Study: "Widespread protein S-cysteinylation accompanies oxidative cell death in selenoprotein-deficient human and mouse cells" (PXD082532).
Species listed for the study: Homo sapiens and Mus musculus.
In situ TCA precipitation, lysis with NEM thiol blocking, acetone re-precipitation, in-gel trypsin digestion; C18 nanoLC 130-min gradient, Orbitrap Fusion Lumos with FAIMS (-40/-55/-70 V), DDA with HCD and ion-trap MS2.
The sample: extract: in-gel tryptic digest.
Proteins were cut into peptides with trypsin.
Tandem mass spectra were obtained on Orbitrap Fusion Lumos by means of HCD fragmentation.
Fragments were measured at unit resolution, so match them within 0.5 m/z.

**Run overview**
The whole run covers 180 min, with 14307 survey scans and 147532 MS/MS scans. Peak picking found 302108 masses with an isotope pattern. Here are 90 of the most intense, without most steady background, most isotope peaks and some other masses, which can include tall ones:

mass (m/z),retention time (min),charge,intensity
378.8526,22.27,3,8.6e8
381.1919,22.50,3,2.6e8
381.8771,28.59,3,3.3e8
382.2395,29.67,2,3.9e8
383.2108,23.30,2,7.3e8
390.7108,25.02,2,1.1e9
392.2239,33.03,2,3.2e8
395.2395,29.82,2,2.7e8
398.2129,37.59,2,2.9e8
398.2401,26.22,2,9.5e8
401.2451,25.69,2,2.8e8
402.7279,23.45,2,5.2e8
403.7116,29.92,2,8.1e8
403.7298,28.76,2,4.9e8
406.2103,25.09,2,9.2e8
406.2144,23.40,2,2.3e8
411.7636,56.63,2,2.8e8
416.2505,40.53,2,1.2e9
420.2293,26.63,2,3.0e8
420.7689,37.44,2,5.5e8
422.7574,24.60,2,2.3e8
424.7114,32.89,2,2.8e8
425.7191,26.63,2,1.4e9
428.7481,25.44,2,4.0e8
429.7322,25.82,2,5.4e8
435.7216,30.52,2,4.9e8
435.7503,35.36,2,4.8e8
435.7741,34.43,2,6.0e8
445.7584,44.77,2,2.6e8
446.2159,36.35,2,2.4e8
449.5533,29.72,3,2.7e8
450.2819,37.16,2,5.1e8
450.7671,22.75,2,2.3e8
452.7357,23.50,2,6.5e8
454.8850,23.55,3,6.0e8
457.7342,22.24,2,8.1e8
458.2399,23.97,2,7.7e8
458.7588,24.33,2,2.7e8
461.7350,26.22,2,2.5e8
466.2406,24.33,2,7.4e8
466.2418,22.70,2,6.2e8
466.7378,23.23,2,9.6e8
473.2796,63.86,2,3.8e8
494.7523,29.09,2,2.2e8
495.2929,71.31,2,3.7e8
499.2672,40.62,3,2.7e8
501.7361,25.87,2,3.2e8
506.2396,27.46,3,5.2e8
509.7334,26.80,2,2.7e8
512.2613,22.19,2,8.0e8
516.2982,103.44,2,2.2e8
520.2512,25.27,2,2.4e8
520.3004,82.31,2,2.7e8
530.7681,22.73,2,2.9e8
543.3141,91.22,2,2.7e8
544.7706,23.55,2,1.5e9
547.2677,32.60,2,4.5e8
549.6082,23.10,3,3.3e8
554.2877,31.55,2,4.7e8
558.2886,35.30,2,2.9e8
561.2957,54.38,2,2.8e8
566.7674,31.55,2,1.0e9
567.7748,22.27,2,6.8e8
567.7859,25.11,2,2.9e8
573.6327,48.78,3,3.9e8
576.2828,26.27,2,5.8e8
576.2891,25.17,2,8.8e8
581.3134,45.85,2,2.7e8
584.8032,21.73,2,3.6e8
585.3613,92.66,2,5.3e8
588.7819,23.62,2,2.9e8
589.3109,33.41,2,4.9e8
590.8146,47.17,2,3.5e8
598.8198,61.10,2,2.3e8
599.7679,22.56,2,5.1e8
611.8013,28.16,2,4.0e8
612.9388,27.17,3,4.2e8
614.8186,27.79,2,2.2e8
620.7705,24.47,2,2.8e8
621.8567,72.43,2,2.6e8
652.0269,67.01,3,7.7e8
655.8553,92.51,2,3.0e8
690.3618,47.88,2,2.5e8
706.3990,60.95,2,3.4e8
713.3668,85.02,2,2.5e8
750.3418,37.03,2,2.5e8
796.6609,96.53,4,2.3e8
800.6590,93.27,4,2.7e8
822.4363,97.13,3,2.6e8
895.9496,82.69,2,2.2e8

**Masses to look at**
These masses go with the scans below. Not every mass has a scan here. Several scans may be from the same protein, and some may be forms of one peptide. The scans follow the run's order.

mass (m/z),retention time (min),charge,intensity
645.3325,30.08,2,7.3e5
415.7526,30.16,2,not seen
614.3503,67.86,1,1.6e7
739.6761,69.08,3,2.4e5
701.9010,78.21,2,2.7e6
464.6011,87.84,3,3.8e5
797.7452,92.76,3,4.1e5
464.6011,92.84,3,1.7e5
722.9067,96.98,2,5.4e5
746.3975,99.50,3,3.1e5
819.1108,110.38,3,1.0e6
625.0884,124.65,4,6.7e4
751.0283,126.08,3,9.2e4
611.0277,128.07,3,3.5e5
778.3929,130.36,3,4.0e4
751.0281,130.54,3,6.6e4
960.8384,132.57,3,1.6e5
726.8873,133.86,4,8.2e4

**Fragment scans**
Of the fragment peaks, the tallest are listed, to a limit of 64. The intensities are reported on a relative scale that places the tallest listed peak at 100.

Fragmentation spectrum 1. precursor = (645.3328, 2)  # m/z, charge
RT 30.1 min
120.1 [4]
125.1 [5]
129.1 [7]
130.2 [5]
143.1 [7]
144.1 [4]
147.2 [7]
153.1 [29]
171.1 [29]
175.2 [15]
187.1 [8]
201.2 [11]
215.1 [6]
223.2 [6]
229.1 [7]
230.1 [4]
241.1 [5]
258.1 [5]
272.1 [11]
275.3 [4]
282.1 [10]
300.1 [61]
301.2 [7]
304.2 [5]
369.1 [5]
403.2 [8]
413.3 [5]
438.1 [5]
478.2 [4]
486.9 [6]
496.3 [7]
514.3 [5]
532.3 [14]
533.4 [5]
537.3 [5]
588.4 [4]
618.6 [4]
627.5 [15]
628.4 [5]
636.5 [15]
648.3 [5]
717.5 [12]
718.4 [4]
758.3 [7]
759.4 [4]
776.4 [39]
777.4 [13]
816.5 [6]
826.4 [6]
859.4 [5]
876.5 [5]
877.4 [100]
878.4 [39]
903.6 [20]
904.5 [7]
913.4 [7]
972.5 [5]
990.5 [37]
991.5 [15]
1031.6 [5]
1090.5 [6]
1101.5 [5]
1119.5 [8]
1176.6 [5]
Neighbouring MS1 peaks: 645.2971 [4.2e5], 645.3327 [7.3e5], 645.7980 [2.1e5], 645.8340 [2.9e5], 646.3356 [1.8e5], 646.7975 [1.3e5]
Best candidate: GEILSEEEQKK - confident
Source protein: Choline/ethanolamine kinase (Chkb, O55229, Mus musculus)
Ions assigned:
y1-H2O	129.1
y1	147.2
b2	187.1
y2-NH3	258.1
a3	272.1
y2	275.3
b3-H2O	282.1
b3	300.1
y3	403.2
b4	413.3
y4-H2O	514.3
y4	532.3
y4 iso1	533.4
precursor-H2O++	636.5
b7	758.3
b7 iso1	759.4
y7	877.4
y7 iso1	878.4
y8-H2O	972.5
y8	990.5
y8 iso1	991.5

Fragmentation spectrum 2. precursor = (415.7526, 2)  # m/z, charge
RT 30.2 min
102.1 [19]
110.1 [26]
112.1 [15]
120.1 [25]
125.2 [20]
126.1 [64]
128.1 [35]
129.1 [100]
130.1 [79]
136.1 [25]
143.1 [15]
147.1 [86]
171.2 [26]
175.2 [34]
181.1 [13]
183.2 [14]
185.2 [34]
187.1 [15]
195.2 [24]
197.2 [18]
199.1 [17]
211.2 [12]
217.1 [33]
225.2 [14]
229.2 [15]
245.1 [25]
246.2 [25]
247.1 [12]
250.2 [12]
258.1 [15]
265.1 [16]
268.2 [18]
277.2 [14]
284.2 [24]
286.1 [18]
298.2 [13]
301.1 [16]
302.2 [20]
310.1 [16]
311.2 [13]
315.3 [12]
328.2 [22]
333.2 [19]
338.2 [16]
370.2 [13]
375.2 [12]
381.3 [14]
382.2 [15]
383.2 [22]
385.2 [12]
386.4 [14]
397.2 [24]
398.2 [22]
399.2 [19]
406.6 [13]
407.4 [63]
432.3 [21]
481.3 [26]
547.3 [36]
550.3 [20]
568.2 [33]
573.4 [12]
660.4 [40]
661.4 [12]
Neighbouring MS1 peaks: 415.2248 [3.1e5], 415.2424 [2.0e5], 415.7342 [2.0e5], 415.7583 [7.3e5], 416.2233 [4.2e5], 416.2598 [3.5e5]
Best candidate: [Acetyl]-KLDVSVK - fairly confident
Source protein: Extended synaptotagmin-1 (ESYT1, Q9BSJ8, Homo sapiens)
Ions assigned:
y1-H2O	129.1
a1	143.1
y1	147.1
b1	171.2
y4++	217.1
y2-NH3	229.2
y2	246.2
b2	284.2
y3	333.2
b3-H2O	381.3
b3-NH3	382.2
b3	399.2
y4	432.3
b4-NH3	481.3
y5	547.3
y6	660.4
y6 iso1	661.4

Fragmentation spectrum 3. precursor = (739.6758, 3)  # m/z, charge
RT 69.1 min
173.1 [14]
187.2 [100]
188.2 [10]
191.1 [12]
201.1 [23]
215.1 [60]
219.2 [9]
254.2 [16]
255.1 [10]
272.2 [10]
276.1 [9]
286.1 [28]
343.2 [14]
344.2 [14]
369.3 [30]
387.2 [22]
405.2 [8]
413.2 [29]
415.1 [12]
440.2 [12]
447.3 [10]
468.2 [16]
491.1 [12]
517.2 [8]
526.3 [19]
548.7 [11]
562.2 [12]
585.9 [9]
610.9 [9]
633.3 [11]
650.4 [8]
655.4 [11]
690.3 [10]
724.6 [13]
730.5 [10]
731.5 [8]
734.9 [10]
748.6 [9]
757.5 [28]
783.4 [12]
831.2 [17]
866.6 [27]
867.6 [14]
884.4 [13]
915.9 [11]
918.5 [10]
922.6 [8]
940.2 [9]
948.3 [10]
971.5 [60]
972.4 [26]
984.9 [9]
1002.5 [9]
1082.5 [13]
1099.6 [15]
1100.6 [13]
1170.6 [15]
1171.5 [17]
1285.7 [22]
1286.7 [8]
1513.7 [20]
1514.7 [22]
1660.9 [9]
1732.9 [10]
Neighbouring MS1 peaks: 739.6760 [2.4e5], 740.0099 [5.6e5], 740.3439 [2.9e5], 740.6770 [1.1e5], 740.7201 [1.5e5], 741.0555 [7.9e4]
Best candidate: DVATVAFC[Nethylmaleimide]DAQSTQEIHEK - confident
Source protein: C-terminal-binding protein 1 (CTBP1, Q13363, Homo sapiens)
Ions assigned:
a2	187.2
b2	215.1
y2	276.1
b3	286.1
b4	387.2
y3	413.2
b5-H2O	468.2
y4	526.3
y10++	585.9
y5	655.4
y12++	757.5
y6	783.4
y13++	831.2
y14++	866.6
y7	884.4
y15++	915.9
y8	971.5
y8 iso1	972.4
y9-NH3	1082.5
y9	1099.6
y9 iso1	1100.6
y10	1170.6
y11	1285.7
y11 iso1	1286.7
y12	1513.7
y12 iso1	1514.7
y13	1660.9

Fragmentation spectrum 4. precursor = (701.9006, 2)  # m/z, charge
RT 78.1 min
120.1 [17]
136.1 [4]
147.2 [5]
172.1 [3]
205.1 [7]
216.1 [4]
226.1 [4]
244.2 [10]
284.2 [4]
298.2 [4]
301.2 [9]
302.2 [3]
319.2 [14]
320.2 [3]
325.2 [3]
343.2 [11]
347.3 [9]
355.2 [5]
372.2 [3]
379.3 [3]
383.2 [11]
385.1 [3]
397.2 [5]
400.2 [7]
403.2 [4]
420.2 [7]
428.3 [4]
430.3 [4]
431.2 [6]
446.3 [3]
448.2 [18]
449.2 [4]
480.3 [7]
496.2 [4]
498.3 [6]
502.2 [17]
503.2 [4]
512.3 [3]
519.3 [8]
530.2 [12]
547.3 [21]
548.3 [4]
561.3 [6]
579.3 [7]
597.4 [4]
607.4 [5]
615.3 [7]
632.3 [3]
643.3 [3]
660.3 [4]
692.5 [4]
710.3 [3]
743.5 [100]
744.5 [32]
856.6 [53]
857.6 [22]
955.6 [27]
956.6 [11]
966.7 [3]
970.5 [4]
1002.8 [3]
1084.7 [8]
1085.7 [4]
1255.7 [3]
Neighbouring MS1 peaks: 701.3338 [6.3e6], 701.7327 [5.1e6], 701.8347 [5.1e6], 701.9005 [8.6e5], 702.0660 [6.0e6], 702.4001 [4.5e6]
Best candidate: FGNEVIPVTVTVK - confident
Source protein: Acetyl-CoA acetyltransferase, mitochondrial (ACAT1, P24752, Homo sapiens)
Ions assigned:
y1	147.2
b2	205.1
b3-H2O	301.2
b3	319.2
y3	347.3
y7++	372.2
a4	420.2
y4-H2O	428.3
b4-H2O	430.3
b4-NH3	431.2
y4	446.3
b4	448.2
b4 iso1	449.2
a5	519.3
b5-NH3	530.2
b5 or y5	547.3
b6-NH3	643.3
b6	660.3
y7	743.5
y7 iso1	744.5
y8	856.6
y8 iso1	857.6
y9	955.6
y9 iso1	956.6
y10	1084.7
y10 iso1	1085.7
y12	1255.7

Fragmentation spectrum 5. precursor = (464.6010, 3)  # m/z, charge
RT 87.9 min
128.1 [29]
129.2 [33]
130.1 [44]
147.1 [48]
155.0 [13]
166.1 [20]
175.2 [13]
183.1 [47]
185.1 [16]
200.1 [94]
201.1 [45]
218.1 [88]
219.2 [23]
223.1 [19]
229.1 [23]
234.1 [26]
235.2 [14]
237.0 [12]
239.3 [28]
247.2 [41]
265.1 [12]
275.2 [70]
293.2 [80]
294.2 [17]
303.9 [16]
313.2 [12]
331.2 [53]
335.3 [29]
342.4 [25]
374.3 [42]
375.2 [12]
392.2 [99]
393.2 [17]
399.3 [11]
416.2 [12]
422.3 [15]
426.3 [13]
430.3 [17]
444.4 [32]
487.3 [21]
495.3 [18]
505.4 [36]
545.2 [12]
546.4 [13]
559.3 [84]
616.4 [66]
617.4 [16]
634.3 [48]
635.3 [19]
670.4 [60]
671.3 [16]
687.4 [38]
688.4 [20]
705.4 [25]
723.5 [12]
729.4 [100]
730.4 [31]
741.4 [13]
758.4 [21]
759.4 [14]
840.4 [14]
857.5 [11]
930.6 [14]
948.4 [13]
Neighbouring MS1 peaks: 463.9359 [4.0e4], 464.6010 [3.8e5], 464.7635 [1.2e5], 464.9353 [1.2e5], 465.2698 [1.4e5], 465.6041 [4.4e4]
Best candidate: [Acetyl]-IHVLEAQDLIAK - fairly confident
Source protein: Extended synaptotagmin-1 (ESYT1, Q9BSJ8, Homo sapiens)
Ions assigned:
a1	128.1
y1-H2O	129.2
y1	147.1
y3++	166.1
y2-H2O	200.1
y2	218.1
b2-H2O	275.2
b2	293.2
y3-H2O	313.2
y3	331.2
y6-H2O++	335.3
b3	392.2
b3 iso1	393.2
y4-H2O	426.3
y4 or y8++	444.4
b4-H2O	487.3
b4	505.4
y5	559.3
b5-H2O	616.4
b5-H2O iso1	617.4
b5	634.3
b5 iso1	635.3
y6	687.4
y6 iso1	688.4
b6	705.4
y7-NH3	741.4
y7	758.4

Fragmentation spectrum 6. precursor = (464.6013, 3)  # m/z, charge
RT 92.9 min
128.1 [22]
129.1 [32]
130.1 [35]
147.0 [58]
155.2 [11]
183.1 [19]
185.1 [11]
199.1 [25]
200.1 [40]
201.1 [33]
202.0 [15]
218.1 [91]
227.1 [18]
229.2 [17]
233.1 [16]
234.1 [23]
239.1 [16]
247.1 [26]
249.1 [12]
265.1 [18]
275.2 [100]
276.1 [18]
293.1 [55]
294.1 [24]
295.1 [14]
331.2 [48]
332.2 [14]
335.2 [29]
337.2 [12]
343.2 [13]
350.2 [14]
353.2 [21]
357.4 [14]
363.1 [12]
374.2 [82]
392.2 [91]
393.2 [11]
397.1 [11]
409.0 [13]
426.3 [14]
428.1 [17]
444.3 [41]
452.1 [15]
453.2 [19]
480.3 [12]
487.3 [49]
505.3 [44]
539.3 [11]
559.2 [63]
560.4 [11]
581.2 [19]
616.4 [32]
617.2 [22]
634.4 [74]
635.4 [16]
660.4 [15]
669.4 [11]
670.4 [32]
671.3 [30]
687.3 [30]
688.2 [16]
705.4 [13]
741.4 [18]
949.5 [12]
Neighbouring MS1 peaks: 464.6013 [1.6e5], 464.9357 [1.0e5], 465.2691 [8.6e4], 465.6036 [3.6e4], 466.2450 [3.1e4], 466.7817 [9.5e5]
Same precursor as scan 5, but 5 min later. Recurring here: scan 5's b3, b4, b5, b6, y1, y2, y3 and y5.
Best candidate: [Acetyl]-IHVLEAQDLIAK - fairly confident
Source protein: Extended synaptotagmin-1 (ESYT1, Q9BSJ8, Homo sapiens)
Ions assigned:
a1	128.1
y1-H2O	129.1
y1	147.0
y2-H2O	200.1
y2	218.1
b2-H2O	275.2
b2	293.1
y3	331.2
b6++	353.2
b3-H2O	374.2
b3	392.2
b3 iso1	393.2
y4-H2O	426.3
y4	444.3
b4-H2O	487.3
b4	505.3
y5	559.2
y5 iso1	560.4
b5	634.4
b5 iso1	635.4
y6-H2O	669.4
y6 or b6-H2O	687.3
b6	705.4
y7-NH3	741.4

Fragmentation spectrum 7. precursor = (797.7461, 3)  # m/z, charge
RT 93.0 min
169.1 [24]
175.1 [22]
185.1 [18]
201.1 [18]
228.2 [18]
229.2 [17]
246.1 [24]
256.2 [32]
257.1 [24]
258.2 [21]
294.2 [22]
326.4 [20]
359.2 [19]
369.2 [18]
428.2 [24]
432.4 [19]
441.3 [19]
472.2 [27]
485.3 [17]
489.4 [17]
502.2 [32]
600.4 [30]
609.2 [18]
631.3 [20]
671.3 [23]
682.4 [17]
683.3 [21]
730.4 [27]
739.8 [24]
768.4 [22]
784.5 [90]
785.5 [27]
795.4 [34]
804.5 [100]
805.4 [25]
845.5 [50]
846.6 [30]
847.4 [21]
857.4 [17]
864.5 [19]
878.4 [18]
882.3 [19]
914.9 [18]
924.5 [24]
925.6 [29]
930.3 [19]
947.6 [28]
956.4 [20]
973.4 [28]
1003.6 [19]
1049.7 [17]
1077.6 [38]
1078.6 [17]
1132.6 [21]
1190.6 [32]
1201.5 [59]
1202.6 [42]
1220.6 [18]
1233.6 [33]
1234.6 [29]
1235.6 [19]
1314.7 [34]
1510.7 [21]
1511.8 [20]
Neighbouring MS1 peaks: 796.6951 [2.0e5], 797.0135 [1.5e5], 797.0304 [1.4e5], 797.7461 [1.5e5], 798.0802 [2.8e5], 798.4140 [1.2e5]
Best candidate: ALKDENLPPVIC[Nethylmaleimide]QDVENLQK - confident
Source protein: Nucleoporin p58/p45 (NUP58, Q9BVL2, Homo sapiens)
Ions assigned:
b2	185.1
b4	428.2
b8++	441.3
y4-NH3	485.3
y4	502.2
y5	631.3
b6	671.3
y6	730.4
b7	784.5
b7 iso1	785.5
y13-H2O++	795.4
y13++	804.5
y7	845.5
y7 iso1	846.6
b8-NH3	864.5
y8	973.4
b10	1077.6
b10 iso1	1078.6
b11	1190.6
y9	1201.5
y9 iso1	1202.6
y10	1314.7
y12	1510.7
y12 iso1	1511.8

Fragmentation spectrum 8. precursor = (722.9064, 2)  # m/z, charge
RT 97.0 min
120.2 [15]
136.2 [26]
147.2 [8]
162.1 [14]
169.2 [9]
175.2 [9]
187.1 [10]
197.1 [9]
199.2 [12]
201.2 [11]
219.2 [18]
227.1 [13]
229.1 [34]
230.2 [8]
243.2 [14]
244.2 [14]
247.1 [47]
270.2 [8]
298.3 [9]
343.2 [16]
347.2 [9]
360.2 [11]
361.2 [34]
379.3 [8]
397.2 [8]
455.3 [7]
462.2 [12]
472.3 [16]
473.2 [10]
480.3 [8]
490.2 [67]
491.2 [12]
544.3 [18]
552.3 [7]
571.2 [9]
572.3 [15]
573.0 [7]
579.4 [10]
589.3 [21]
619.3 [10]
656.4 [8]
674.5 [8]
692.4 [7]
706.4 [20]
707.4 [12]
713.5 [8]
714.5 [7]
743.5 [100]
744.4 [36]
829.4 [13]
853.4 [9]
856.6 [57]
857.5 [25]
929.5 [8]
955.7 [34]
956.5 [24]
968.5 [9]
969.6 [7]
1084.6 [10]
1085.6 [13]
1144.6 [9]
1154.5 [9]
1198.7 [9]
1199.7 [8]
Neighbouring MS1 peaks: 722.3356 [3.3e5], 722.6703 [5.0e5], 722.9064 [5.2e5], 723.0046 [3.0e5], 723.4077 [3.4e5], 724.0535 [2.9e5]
Best candidate: [Acetyl]-FGNEVIPVTVTVK - tentative
Source protein: Acetyl-CoA acetyltransferase, mitochondrial (ACAT1, P24752, Homo sapiens), if the peptide is right
Ions assigned:
imm. F	120.2
y1	147.2
a1	162.1
a2	219.2
b2-H2O	229.1
b2	247.1
b3-H2O	343.2
y3	347.2
b3	361.2
a4	462.2
b4-H2O	472.3
b4	490.2
b4 iso1	491.2
b5-H2O	571.2
b5-NH3	572.3
b5	589.3
y7	743.5
y7 iso1	744.4
y8	856.6
y8 iso1	857.5
y9	955.7
y9 iso1	956.5
y10	1084.6
y11	1198.7

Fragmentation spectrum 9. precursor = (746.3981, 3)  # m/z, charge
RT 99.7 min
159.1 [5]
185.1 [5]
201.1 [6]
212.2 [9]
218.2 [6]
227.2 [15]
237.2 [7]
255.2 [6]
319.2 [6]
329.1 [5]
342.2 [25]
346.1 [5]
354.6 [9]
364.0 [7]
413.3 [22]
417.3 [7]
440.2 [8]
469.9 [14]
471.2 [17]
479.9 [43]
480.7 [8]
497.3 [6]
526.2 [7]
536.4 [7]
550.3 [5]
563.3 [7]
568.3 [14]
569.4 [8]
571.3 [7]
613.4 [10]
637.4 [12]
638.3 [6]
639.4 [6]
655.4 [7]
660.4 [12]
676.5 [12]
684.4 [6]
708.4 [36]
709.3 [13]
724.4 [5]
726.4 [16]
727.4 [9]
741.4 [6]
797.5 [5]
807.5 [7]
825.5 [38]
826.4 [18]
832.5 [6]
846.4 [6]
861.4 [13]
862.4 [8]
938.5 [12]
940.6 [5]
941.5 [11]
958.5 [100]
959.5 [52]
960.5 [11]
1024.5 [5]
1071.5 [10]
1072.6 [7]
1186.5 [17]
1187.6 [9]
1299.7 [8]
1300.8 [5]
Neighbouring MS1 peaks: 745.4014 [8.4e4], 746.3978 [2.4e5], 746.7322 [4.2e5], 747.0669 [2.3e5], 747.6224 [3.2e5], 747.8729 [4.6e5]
Best candidate: [Acetyl]-LVGQGASAVLLDLPNSGGEAQAK - tentative
Source protein: 3-hydroxyacyl-CoA dehydrogenase type-2 (HSD17B10, Q99714, Homo sapiens), if the peptide is right
Ions assigned:
y2-NH3	201.1
y2	218.2
a2	227.2
b2-H2O	237.2
b2	255.2
y3-NH3	329.1
y3	346.1
b9++	413.3
y4	417.3
b4	440.2
b10++	469.9
y10++	479.9
b5	497.3
b11++	526.2
y11++	536.4
b6-H2O	550.3
b6	568.3
b7-H2O	637.4
b7	655.4
y7	660.4
b8-H2O	708.4
b8-H2O iso1	709.3
b8	726.4
b8 iso1	727.4
a9	797.5
b9-H2O	807.5
b9	825.5
b9 iso1	826.4
b18++	846.4
y9	861.4
y9 iso1	862.4
b10	938.5
y10-NH3	941.5
y10	958.5
y10 iso1	959.5
y11	1071.5
y11 iso1	1072.6
y12	1186.5
y12 iso1	1187.6
y13	1299.7
y13 iso1	1300.8

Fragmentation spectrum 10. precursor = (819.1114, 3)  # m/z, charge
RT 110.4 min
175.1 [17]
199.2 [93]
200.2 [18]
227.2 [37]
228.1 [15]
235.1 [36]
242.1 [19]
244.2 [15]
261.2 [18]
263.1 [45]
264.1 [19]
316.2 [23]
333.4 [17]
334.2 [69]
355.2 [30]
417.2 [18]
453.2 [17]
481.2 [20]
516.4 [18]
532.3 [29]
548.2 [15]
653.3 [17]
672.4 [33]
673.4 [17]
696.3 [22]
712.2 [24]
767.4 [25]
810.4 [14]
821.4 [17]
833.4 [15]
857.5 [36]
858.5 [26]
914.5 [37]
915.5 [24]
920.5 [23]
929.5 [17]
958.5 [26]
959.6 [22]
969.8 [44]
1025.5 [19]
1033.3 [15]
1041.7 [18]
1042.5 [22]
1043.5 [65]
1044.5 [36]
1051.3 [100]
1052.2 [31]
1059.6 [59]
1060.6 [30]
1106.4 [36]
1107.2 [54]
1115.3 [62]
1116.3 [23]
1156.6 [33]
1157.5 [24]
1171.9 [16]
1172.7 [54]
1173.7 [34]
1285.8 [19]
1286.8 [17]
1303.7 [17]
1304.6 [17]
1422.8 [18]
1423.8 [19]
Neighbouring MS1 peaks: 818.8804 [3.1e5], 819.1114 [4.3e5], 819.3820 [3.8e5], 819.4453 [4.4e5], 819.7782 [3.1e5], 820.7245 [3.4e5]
Best candidate: LLQYSDALEHLLTTGQGVVLER - confident
Source protein: NADH dehydrogenase [ubiquinone] 1 alpha subcomplex subunit 10, mitochondrial (NDUFA10, O95299, Homo sapiens)
Ions assigned:
y1	175.1
a2	199.2
b2	227.2
b3	355.2
y3	417.2
y4	516.4
y6	672.4
y6 iso1	673.4
y13++	712.2
y15++	833.4
y8	857.5
y8 iso1	858.5
y9	958.5
y18++	969.8
y19++	1051.3
y10	1059.6
y10 iso1	1060.6
y20++	1115.3
y21++	1171.9
y11	1172.7
y11 iso1	1173.7
y12	1285.8
y12 iso1	1286.8
y13	1422.8
y13 iso1	1423.8

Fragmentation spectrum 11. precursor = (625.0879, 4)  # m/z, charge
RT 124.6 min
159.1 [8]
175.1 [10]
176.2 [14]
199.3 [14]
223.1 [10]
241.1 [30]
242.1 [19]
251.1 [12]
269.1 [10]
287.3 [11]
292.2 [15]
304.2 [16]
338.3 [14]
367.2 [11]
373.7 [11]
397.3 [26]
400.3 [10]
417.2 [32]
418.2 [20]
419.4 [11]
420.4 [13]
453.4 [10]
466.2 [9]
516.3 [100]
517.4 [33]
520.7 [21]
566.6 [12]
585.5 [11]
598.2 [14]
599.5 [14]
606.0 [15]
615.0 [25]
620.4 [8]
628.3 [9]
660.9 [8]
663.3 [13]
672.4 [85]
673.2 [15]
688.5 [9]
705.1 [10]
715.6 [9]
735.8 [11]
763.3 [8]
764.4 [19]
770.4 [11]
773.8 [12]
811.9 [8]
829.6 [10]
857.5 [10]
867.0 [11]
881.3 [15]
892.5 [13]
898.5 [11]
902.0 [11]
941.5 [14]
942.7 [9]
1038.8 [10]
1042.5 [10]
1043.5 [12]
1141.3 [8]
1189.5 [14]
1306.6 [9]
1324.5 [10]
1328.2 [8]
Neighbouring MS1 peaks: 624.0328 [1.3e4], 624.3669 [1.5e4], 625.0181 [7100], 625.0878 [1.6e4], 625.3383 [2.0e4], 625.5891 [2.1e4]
Relative to scan 10, this peptide measures about 42.01 Da heavier. The peaks in common include scan 10's y1, y3, y4, y6 and y8. Moved by the same mass: scan 10's b2 to 269.1, b3 to 397.3.
Best candidate: [Acetyl]-LLQYSDALEHLLTTGQGVVLER - fairly confident
Source protein: NADH dehydrogenase [ubiquinone] 1 alpha subcomplex subunit 10, mitochondrial (NDUFA10, O95299, Homo sapiens)
Ions assigned:
y1	175.1
a2	241.1
b2-H2O	251.1
b2	269.1
y2	304.2
b3	397.3
y3	417.2
y4	516.3
y4 iso1	517.4
b11++	663.3
y6	672.4
y6 iso1	673.2
b13++	770.4
b14-H2O++	811.9
y8	857.5
y9-NH3	941.5

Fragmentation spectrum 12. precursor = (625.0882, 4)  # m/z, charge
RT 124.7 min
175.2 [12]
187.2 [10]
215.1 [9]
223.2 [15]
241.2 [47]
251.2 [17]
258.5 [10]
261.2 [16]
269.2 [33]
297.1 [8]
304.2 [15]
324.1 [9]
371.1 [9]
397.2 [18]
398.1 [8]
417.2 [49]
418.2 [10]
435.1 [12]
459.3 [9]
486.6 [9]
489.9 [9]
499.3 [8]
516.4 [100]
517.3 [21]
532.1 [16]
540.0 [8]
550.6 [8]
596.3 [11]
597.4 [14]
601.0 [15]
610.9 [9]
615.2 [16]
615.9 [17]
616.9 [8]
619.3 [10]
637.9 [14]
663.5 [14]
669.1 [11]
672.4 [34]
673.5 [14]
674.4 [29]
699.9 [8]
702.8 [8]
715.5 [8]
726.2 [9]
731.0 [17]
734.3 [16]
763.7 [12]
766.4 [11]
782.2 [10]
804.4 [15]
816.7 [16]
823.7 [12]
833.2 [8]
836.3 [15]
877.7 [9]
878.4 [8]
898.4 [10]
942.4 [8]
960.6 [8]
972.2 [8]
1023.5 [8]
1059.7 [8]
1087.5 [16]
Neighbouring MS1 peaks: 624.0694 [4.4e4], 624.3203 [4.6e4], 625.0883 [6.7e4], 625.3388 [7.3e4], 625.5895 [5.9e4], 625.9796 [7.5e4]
Same precursor as scan 11 and at about the same time. Shared peaks include scan 11's b2, b3, b11++, y1, y2, y3, y4 and y6.
Best candidate: [Acetyl]-LLQYSDALEHLLTTGQGVVLER - fairly confident
Source protein: NADH dehydrogenase [ubiquinone] 1 alpha subcomplex subunit 10, mitochondrial (NDUFA10, O95299, Homo sapiens)
Ions assigned:
y1	175.2
a2	241.2
b2-H2O	251.2
b2	269.2
y2	304.2
b3	397.2
y3	417.2
y3 iso1	418.2
y4-NH3	499.3
y4	516.4
y4 iso1	517.3
y5-H2O	597.4
b11++	663.5
y6	672.4
y6 iso1	673.5
y15++	833.2
b17++	942.4
y10	1059.7

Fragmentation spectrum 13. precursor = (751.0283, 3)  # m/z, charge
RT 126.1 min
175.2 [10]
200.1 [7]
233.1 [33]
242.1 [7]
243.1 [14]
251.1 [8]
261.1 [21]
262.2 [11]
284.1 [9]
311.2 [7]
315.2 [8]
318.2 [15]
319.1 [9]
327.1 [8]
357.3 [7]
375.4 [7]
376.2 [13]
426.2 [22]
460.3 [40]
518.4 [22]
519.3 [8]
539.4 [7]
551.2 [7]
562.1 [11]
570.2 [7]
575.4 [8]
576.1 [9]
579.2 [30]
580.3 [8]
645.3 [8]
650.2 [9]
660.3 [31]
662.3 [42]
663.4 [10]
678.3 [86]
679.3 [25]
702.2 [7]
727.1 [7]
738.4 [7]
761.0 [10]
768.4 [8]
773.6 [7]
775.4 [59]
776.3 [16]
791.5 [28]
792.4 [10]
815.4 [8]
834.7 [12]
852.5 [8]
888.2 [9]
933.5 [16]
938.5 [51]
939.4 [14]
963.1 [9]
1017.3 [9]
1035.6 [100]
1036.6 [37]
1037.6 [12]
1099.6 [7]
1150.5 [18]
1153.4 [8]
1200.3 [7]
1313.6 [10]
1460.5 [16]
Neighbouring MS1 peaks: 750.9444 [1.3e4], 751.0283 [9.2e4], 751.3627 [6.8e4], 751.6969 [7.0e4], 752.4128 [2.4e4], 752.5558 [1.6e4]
Best candidate: [Acetyl]-AFGFNVLFYDPYLSDGVER - leaning
Source protein: C-terminal-binding protein 1 (CTBP1, Q13363, Homo sapiens), if the peptide is right
Ions assigned:
y1	175.2
a2	233.1
b2-H2O	243.1
b2	261.1
b3	318.2
y4	460.3
y9++	518.4
b5-NH3	562.1
y10++	576.1
b5	579.2
b5 iso1	580.3
y6-NH3	645.3
b6-H2O	660.3
y6	662.3
y6 iso1	663.4
b6	678.3
b6 iso1	679.3
y7	775.4
y7 iso1	776.3
b7	791.5
b7 iso1	792.4
y8 or b8	938.5
y9	1035.6
y9 iso1	1036.6
y10	1150.5
b11 or y11	1313.6

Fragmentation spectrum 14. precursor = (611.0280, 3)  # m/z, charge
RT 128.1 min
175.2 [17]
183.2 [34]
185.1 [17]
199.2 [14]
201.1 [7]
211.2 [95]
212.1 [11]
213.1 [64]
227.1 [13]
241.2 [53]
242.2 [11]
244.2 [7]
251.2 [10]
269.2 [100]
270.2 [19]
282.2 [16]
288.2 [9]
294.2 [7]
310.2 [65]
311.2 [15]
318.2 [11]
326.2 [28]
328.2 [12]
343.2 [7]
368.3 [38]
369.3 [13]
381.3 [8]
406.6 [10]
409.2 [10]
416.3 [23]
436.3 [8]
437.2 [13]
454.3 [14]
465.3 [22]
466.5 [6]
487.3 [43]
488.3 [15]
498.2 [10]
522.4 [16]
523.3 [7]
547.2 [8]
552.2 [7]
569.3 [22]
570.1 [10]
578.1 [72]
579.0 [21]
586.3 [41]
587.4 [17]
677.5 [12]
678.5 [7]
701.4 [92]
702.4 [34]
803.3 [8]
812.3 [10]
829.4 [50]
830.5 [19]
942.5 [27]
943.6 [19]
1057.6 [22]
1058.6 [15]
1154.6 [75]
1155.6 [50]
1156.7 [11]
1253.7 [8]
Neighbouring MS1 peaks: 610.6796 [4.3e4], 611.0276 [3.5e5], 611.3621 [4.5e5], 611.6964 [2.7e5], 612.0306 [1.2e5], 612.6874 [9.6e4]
Best candidate: [Acetyl]-LLVPLVPDLQDVAQLR - fairly confident
Source protein: Extended synaptotagmin-1 (ESYT1, Q9BSJ8, Homo sapiens)
Ions assigned:
y1	175.2
a2	241.2
y4++	244.2
b2-H2O	251.2
b2	269.2
y2	288.2
b3	368.3
b3 iso1	369.3
y3	416.3
b8-H2O++	436.3
b4	465.3
b4 iso1	466.5
y4	487.3
y4 iso1	488.3
y10++	578.1
y5	586.3
y5 iso1	587.4
b6	677.5
y6	701.4
y6 iso1	702.4
y7-NH3	812.3
y7	829.4
y7 iso1	830.5
y8	942.5
y8 iso1	943.6
y9	1057.6
y9 iso1	1058.6
y10	1154.6
y10 iso1	1155.6
y11	1253.7

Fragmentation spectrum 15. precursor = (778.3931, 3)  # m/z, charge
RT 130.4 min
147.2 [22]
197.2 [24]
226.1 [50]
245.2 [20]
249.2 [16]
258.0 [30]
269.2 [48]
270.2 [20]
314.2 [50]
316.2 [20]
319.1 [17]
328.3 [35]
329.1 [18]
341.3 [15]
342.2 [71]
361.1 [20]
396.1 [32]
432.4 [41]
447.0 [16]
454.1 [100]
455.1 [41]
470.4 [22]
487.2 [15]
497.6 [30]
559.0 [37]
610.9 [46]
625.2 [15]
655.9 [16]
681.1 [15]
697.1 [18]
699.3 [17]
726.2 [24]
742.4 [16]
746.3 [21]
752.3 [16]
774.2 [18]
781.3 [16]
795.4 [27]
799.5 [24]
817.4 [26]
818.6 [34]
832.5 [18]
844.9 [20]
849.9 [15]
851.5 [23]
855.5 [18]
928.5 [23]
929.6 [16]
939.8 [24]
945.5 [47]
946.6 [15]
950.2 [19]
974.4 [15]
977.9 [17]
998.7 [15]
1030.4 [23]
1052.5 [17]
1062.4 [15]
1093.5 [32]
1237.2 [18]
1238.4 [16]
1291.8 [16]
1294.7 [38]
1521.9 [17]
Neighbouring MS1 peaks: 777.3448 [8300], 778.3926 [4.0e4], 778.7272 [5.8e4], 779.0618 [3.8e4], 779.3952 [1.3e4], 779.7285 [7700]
Best candidate: C[Nethylmaleimide]IPQLDPFTTFQAWQLATK - confident
Source protein: Zinc finger protein 217 (ZNF217, O75362, Homo sapiens)
Ions assigned:
y1	147.2
a2	314.2
y3	319.1
b2	342.2
y4	432.4
y6	746.3
b6	795.4
y7-H2O	799.5
y7	817.4
y14-H2O++	818.6
y8-NH3	928.5
y8-NH3 iso1	929.6
y8	945.5
y8 iso1	946.6
y11	1294.7

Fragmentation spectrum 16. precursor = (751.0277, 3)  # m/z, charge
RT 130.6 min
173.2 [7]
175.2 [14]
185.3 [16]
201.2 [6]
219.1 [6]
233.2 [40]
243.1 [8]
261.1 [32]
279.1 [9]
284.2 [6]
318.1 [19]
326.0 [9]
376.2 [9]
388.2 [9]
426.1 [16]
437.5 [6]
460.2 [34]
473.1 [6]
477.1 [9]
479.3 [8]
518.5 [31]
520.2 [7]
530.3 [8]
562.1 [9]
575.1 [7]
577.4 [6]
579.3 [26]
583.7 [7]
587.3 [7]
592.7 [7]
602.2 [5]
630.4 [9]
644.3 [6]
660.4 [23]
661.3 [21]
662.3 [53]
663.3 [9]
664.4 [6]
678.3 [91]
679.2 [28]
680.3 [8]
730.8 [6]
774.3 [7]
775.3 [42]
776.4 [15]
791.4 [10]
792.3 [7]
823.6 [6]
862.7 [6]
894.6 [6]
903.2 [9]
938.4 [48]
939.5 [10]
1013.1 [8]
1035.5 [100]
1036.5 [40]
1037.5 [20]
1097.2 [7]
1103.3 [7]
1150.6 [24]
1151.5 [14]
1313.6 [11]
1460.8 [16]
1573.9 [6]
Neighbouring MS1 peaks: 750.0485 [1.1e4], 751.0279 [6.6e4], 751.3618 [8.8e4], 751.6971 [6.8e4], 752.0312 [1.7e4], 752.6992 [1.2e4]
Best candidate: [Acetyl]-AFGFNVLFYDPYLSDGVER - tentative
Source protein: C-terminal-binding protein 1 (CTBP1, Q13363, Homo sapiens), if the peptide is right
Ions assigned:
y1	175.2
a2	233.2
b2-H2O	243.1
b2	261.1
b3	318.1
y7++	388.2
y4	460.2
y9++	518.5
b5-NH3	562.1
y5	575.1
b5	579.3
y6-H2O	644.3
b6-H2O	660.4
y6	662.3
y6 iso1	663.3
b6	678.3
b6 iso1	679.2
y12++	730.8
y7	775.3
y7 iso1	776.4
b7	791.4
b7 iso1	792.3
y8 or b8	938.4
y9	1035.5
y9 iso1	1036.5
y10	1150.6
y10 iso1	1151.5
y11 or b11	1313.6
y12	1460.8
y13	1573.9

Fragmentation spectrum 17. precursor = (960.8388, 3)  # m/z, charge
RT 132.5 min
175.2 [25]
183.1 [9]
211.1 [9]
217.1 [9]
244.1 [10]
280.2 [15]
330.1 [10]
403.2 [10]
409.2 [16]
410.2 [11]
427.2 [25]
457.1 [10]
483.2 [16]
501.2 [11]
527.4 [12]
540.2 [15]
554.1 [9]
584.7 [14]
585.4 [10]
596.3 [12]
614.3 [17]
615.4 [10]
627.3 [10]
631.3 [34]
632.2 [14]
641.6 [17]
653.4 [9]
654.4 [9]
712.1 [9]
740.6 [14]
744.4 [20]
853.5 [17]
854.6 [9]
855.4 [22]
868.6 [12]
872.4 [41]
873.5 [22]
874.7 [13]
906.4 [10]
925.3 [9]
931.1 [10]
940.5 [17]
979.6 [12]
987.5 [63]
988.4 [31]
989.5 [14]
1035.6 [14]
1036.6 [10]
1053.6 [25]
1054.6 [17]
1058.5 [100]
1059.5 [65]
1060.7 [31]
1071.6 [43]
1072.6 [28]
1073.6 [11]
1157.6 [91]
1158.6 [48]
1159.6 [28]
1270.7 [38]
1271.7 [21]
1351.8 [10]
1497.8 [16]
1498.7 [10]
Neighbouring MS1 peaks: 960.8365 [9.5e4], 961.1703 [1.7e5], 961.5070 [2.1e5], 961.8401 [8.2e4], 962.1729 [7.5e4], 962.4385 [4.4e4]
Best candidate: GEGTGVLGSLSLPLSELLVADQLC[Nethylmaleimide]LDR - confident
Source protein: Extended synaptotagmin-1 (ESYT1, Q9BSJ8, Homo sapiens)
Ions assigned:
y1	175.2
b3	244.1
y3	403.2
b6-H2O	483.2
b6	501.2
b13++	584.7
b7-H2O	596.3
b7	614.3
y4	631.3
y4 iso1	632.2
b14++	641.6
b8-H2O	653.4
b16-H2O++	740.6
y5	744.4
b10-H2O or b18-H2O++	853.5
y6-NH3	855.4
y6	872.4
y6 iso1	873.5
b11-H2O	940.5
y7	987.5
y7 iso1	988.4
y8	1058.5
y8 iso1	1059.5
b12	1071.6
b12 iso1	1072.6
y9	1157.6
y9 iso1	1158.6
y10	1270.7
y10 iso1	1271.7
b16	1497.8
b16 iso1	1498.7

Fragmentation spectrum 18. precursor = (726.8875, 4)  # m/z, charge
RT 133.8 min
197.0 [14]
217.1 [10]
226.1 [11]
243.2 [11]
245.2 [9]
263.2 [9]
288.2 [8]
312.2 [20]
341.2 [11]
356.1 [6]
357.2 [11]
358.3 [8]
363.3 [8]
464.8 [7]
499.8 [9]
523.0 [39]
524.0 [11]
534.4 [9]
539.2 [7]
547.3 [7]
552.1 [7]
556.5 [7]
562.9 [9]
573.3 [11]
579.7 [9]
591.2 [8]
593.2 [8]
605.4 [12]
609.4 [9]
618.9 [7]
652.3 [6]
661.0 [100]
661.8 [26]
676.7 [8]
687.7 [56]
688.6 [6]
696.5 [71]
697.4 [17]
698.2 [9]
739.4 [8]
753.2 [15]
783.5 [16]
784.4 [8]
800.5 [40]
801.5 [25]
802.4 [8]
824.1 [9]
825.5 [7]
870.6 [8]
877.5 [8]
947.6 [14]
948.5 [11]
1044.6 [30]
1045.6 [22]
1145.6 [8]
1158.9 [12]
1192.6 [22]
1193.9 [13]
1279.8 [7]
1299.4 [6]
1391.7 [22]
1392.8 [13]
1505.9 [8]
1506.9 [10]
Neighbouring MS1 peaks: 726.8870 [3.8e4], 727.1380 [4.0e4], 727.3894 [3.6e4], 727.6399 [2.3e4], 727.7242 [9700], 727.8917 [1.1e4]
Best candidate: [Delta:H(2)C(2)]-LGDPAEYAHLVQAIIENPFLNGEVIR - leaning
Source protein: 3-hydroxyacyl-CoA dehydrogenase type-2 (HSD17B10, Q99714, Homo sapiens), if the peptide is right
Ions assigned:
y2	288.2
b3	312.2
y9++	523.0
b10++	547.3
y5	573.3
y10++	579.7
b6-H2O	591.2
b6	609.4
b12++	661.0
b13++	696.5
b14++	753.2
y7-NH3	783.5
y7-NH3 iso1	784.4
y7	800.5
y7 iso1	801.5
b8-H2O	825.5
y8	947.6
y8 iso1	948.5
y9	1044.6
y9 iso1	1045.6
b11	1192.6
b13	1391.7
b13 iso1	1392.8

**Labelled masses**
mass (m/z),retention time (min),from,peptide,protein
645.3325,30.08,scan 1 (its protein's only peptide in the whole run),GEILSEEEQKK,Chkb (rests on one peptide)
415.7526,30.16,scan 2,[Acetyl]-KLDVSVK,ESYT1
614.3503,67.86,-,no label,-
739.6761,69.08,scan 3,DVATVAFC[Nethylmaleimide]DAQSTQEIHEK,CTBP1
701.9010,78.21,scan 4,FGNEVIPVTVTVK,ACAT1
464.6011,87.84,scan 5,[Acetyl]-IHVLEAQDLIAK,ESYT1
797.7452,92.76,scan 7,ALKDENLPPVIC[Nethylmaleimide]QDVENLQK,NUP58
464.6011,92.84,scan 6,[Acetyl]-IHVLEAQDLIAK,ESYT1
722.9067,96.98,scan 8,[Acetyl]-FGNEVIPVTVTVK (only a guess),"ACAT1, if the peptide is right"
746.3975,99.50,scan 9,[Acetyl]-LVGQGASAVLLDLPNSGGEAQAK (uncertain),"HSD17B10, if the peptide is right"
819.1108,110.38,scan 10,LLQYSDALEHLLTTGQGVVLER,NDUFA10
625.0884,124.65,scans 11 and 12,[Acetyl]-LLQYSDALEHLLTTGQGVVLER,NDUFA10
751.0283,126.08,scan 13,[Acetyl]-AFGFNVLFYDPYLSDGVER (uncertain),"CTBP1, if the peptide is right"
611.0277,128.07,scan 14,[Acetyl]-LLVPLVPDLQDVAQLR,ESYT1
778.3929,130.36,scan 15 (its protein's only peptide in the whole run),C[Nethylmaleimide]IPQLDPFTTFQAWQLATK,ZNF217 (rests on one peptide)
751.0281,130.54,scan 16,[Acetyl]-AFGFNVLFYDPYLSDGVER (uncertain),"CTBP1, if the peptide is right"
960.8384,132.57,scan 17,GEGTGVLGSLSLPLSELLVADQLC[Nethylmaleimide]LDR,ESYT1
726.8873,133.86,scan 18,[Delta:H(2)C(2)]-LGDPAEYAHLVQAIIENPFLNGEVIR (uncertain),"HSD17B10, if the peptide is right"

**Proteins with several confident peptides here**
- Scans 2, 5, 6, 14 and 17: 4 peptides of Extended synaptotagmin-1 (ESYT1, Q9BSJ8, Homo sapiens). These scans cover residues 308-323, 651-662, 867-893 and 1054-1060 of its 1104 residues.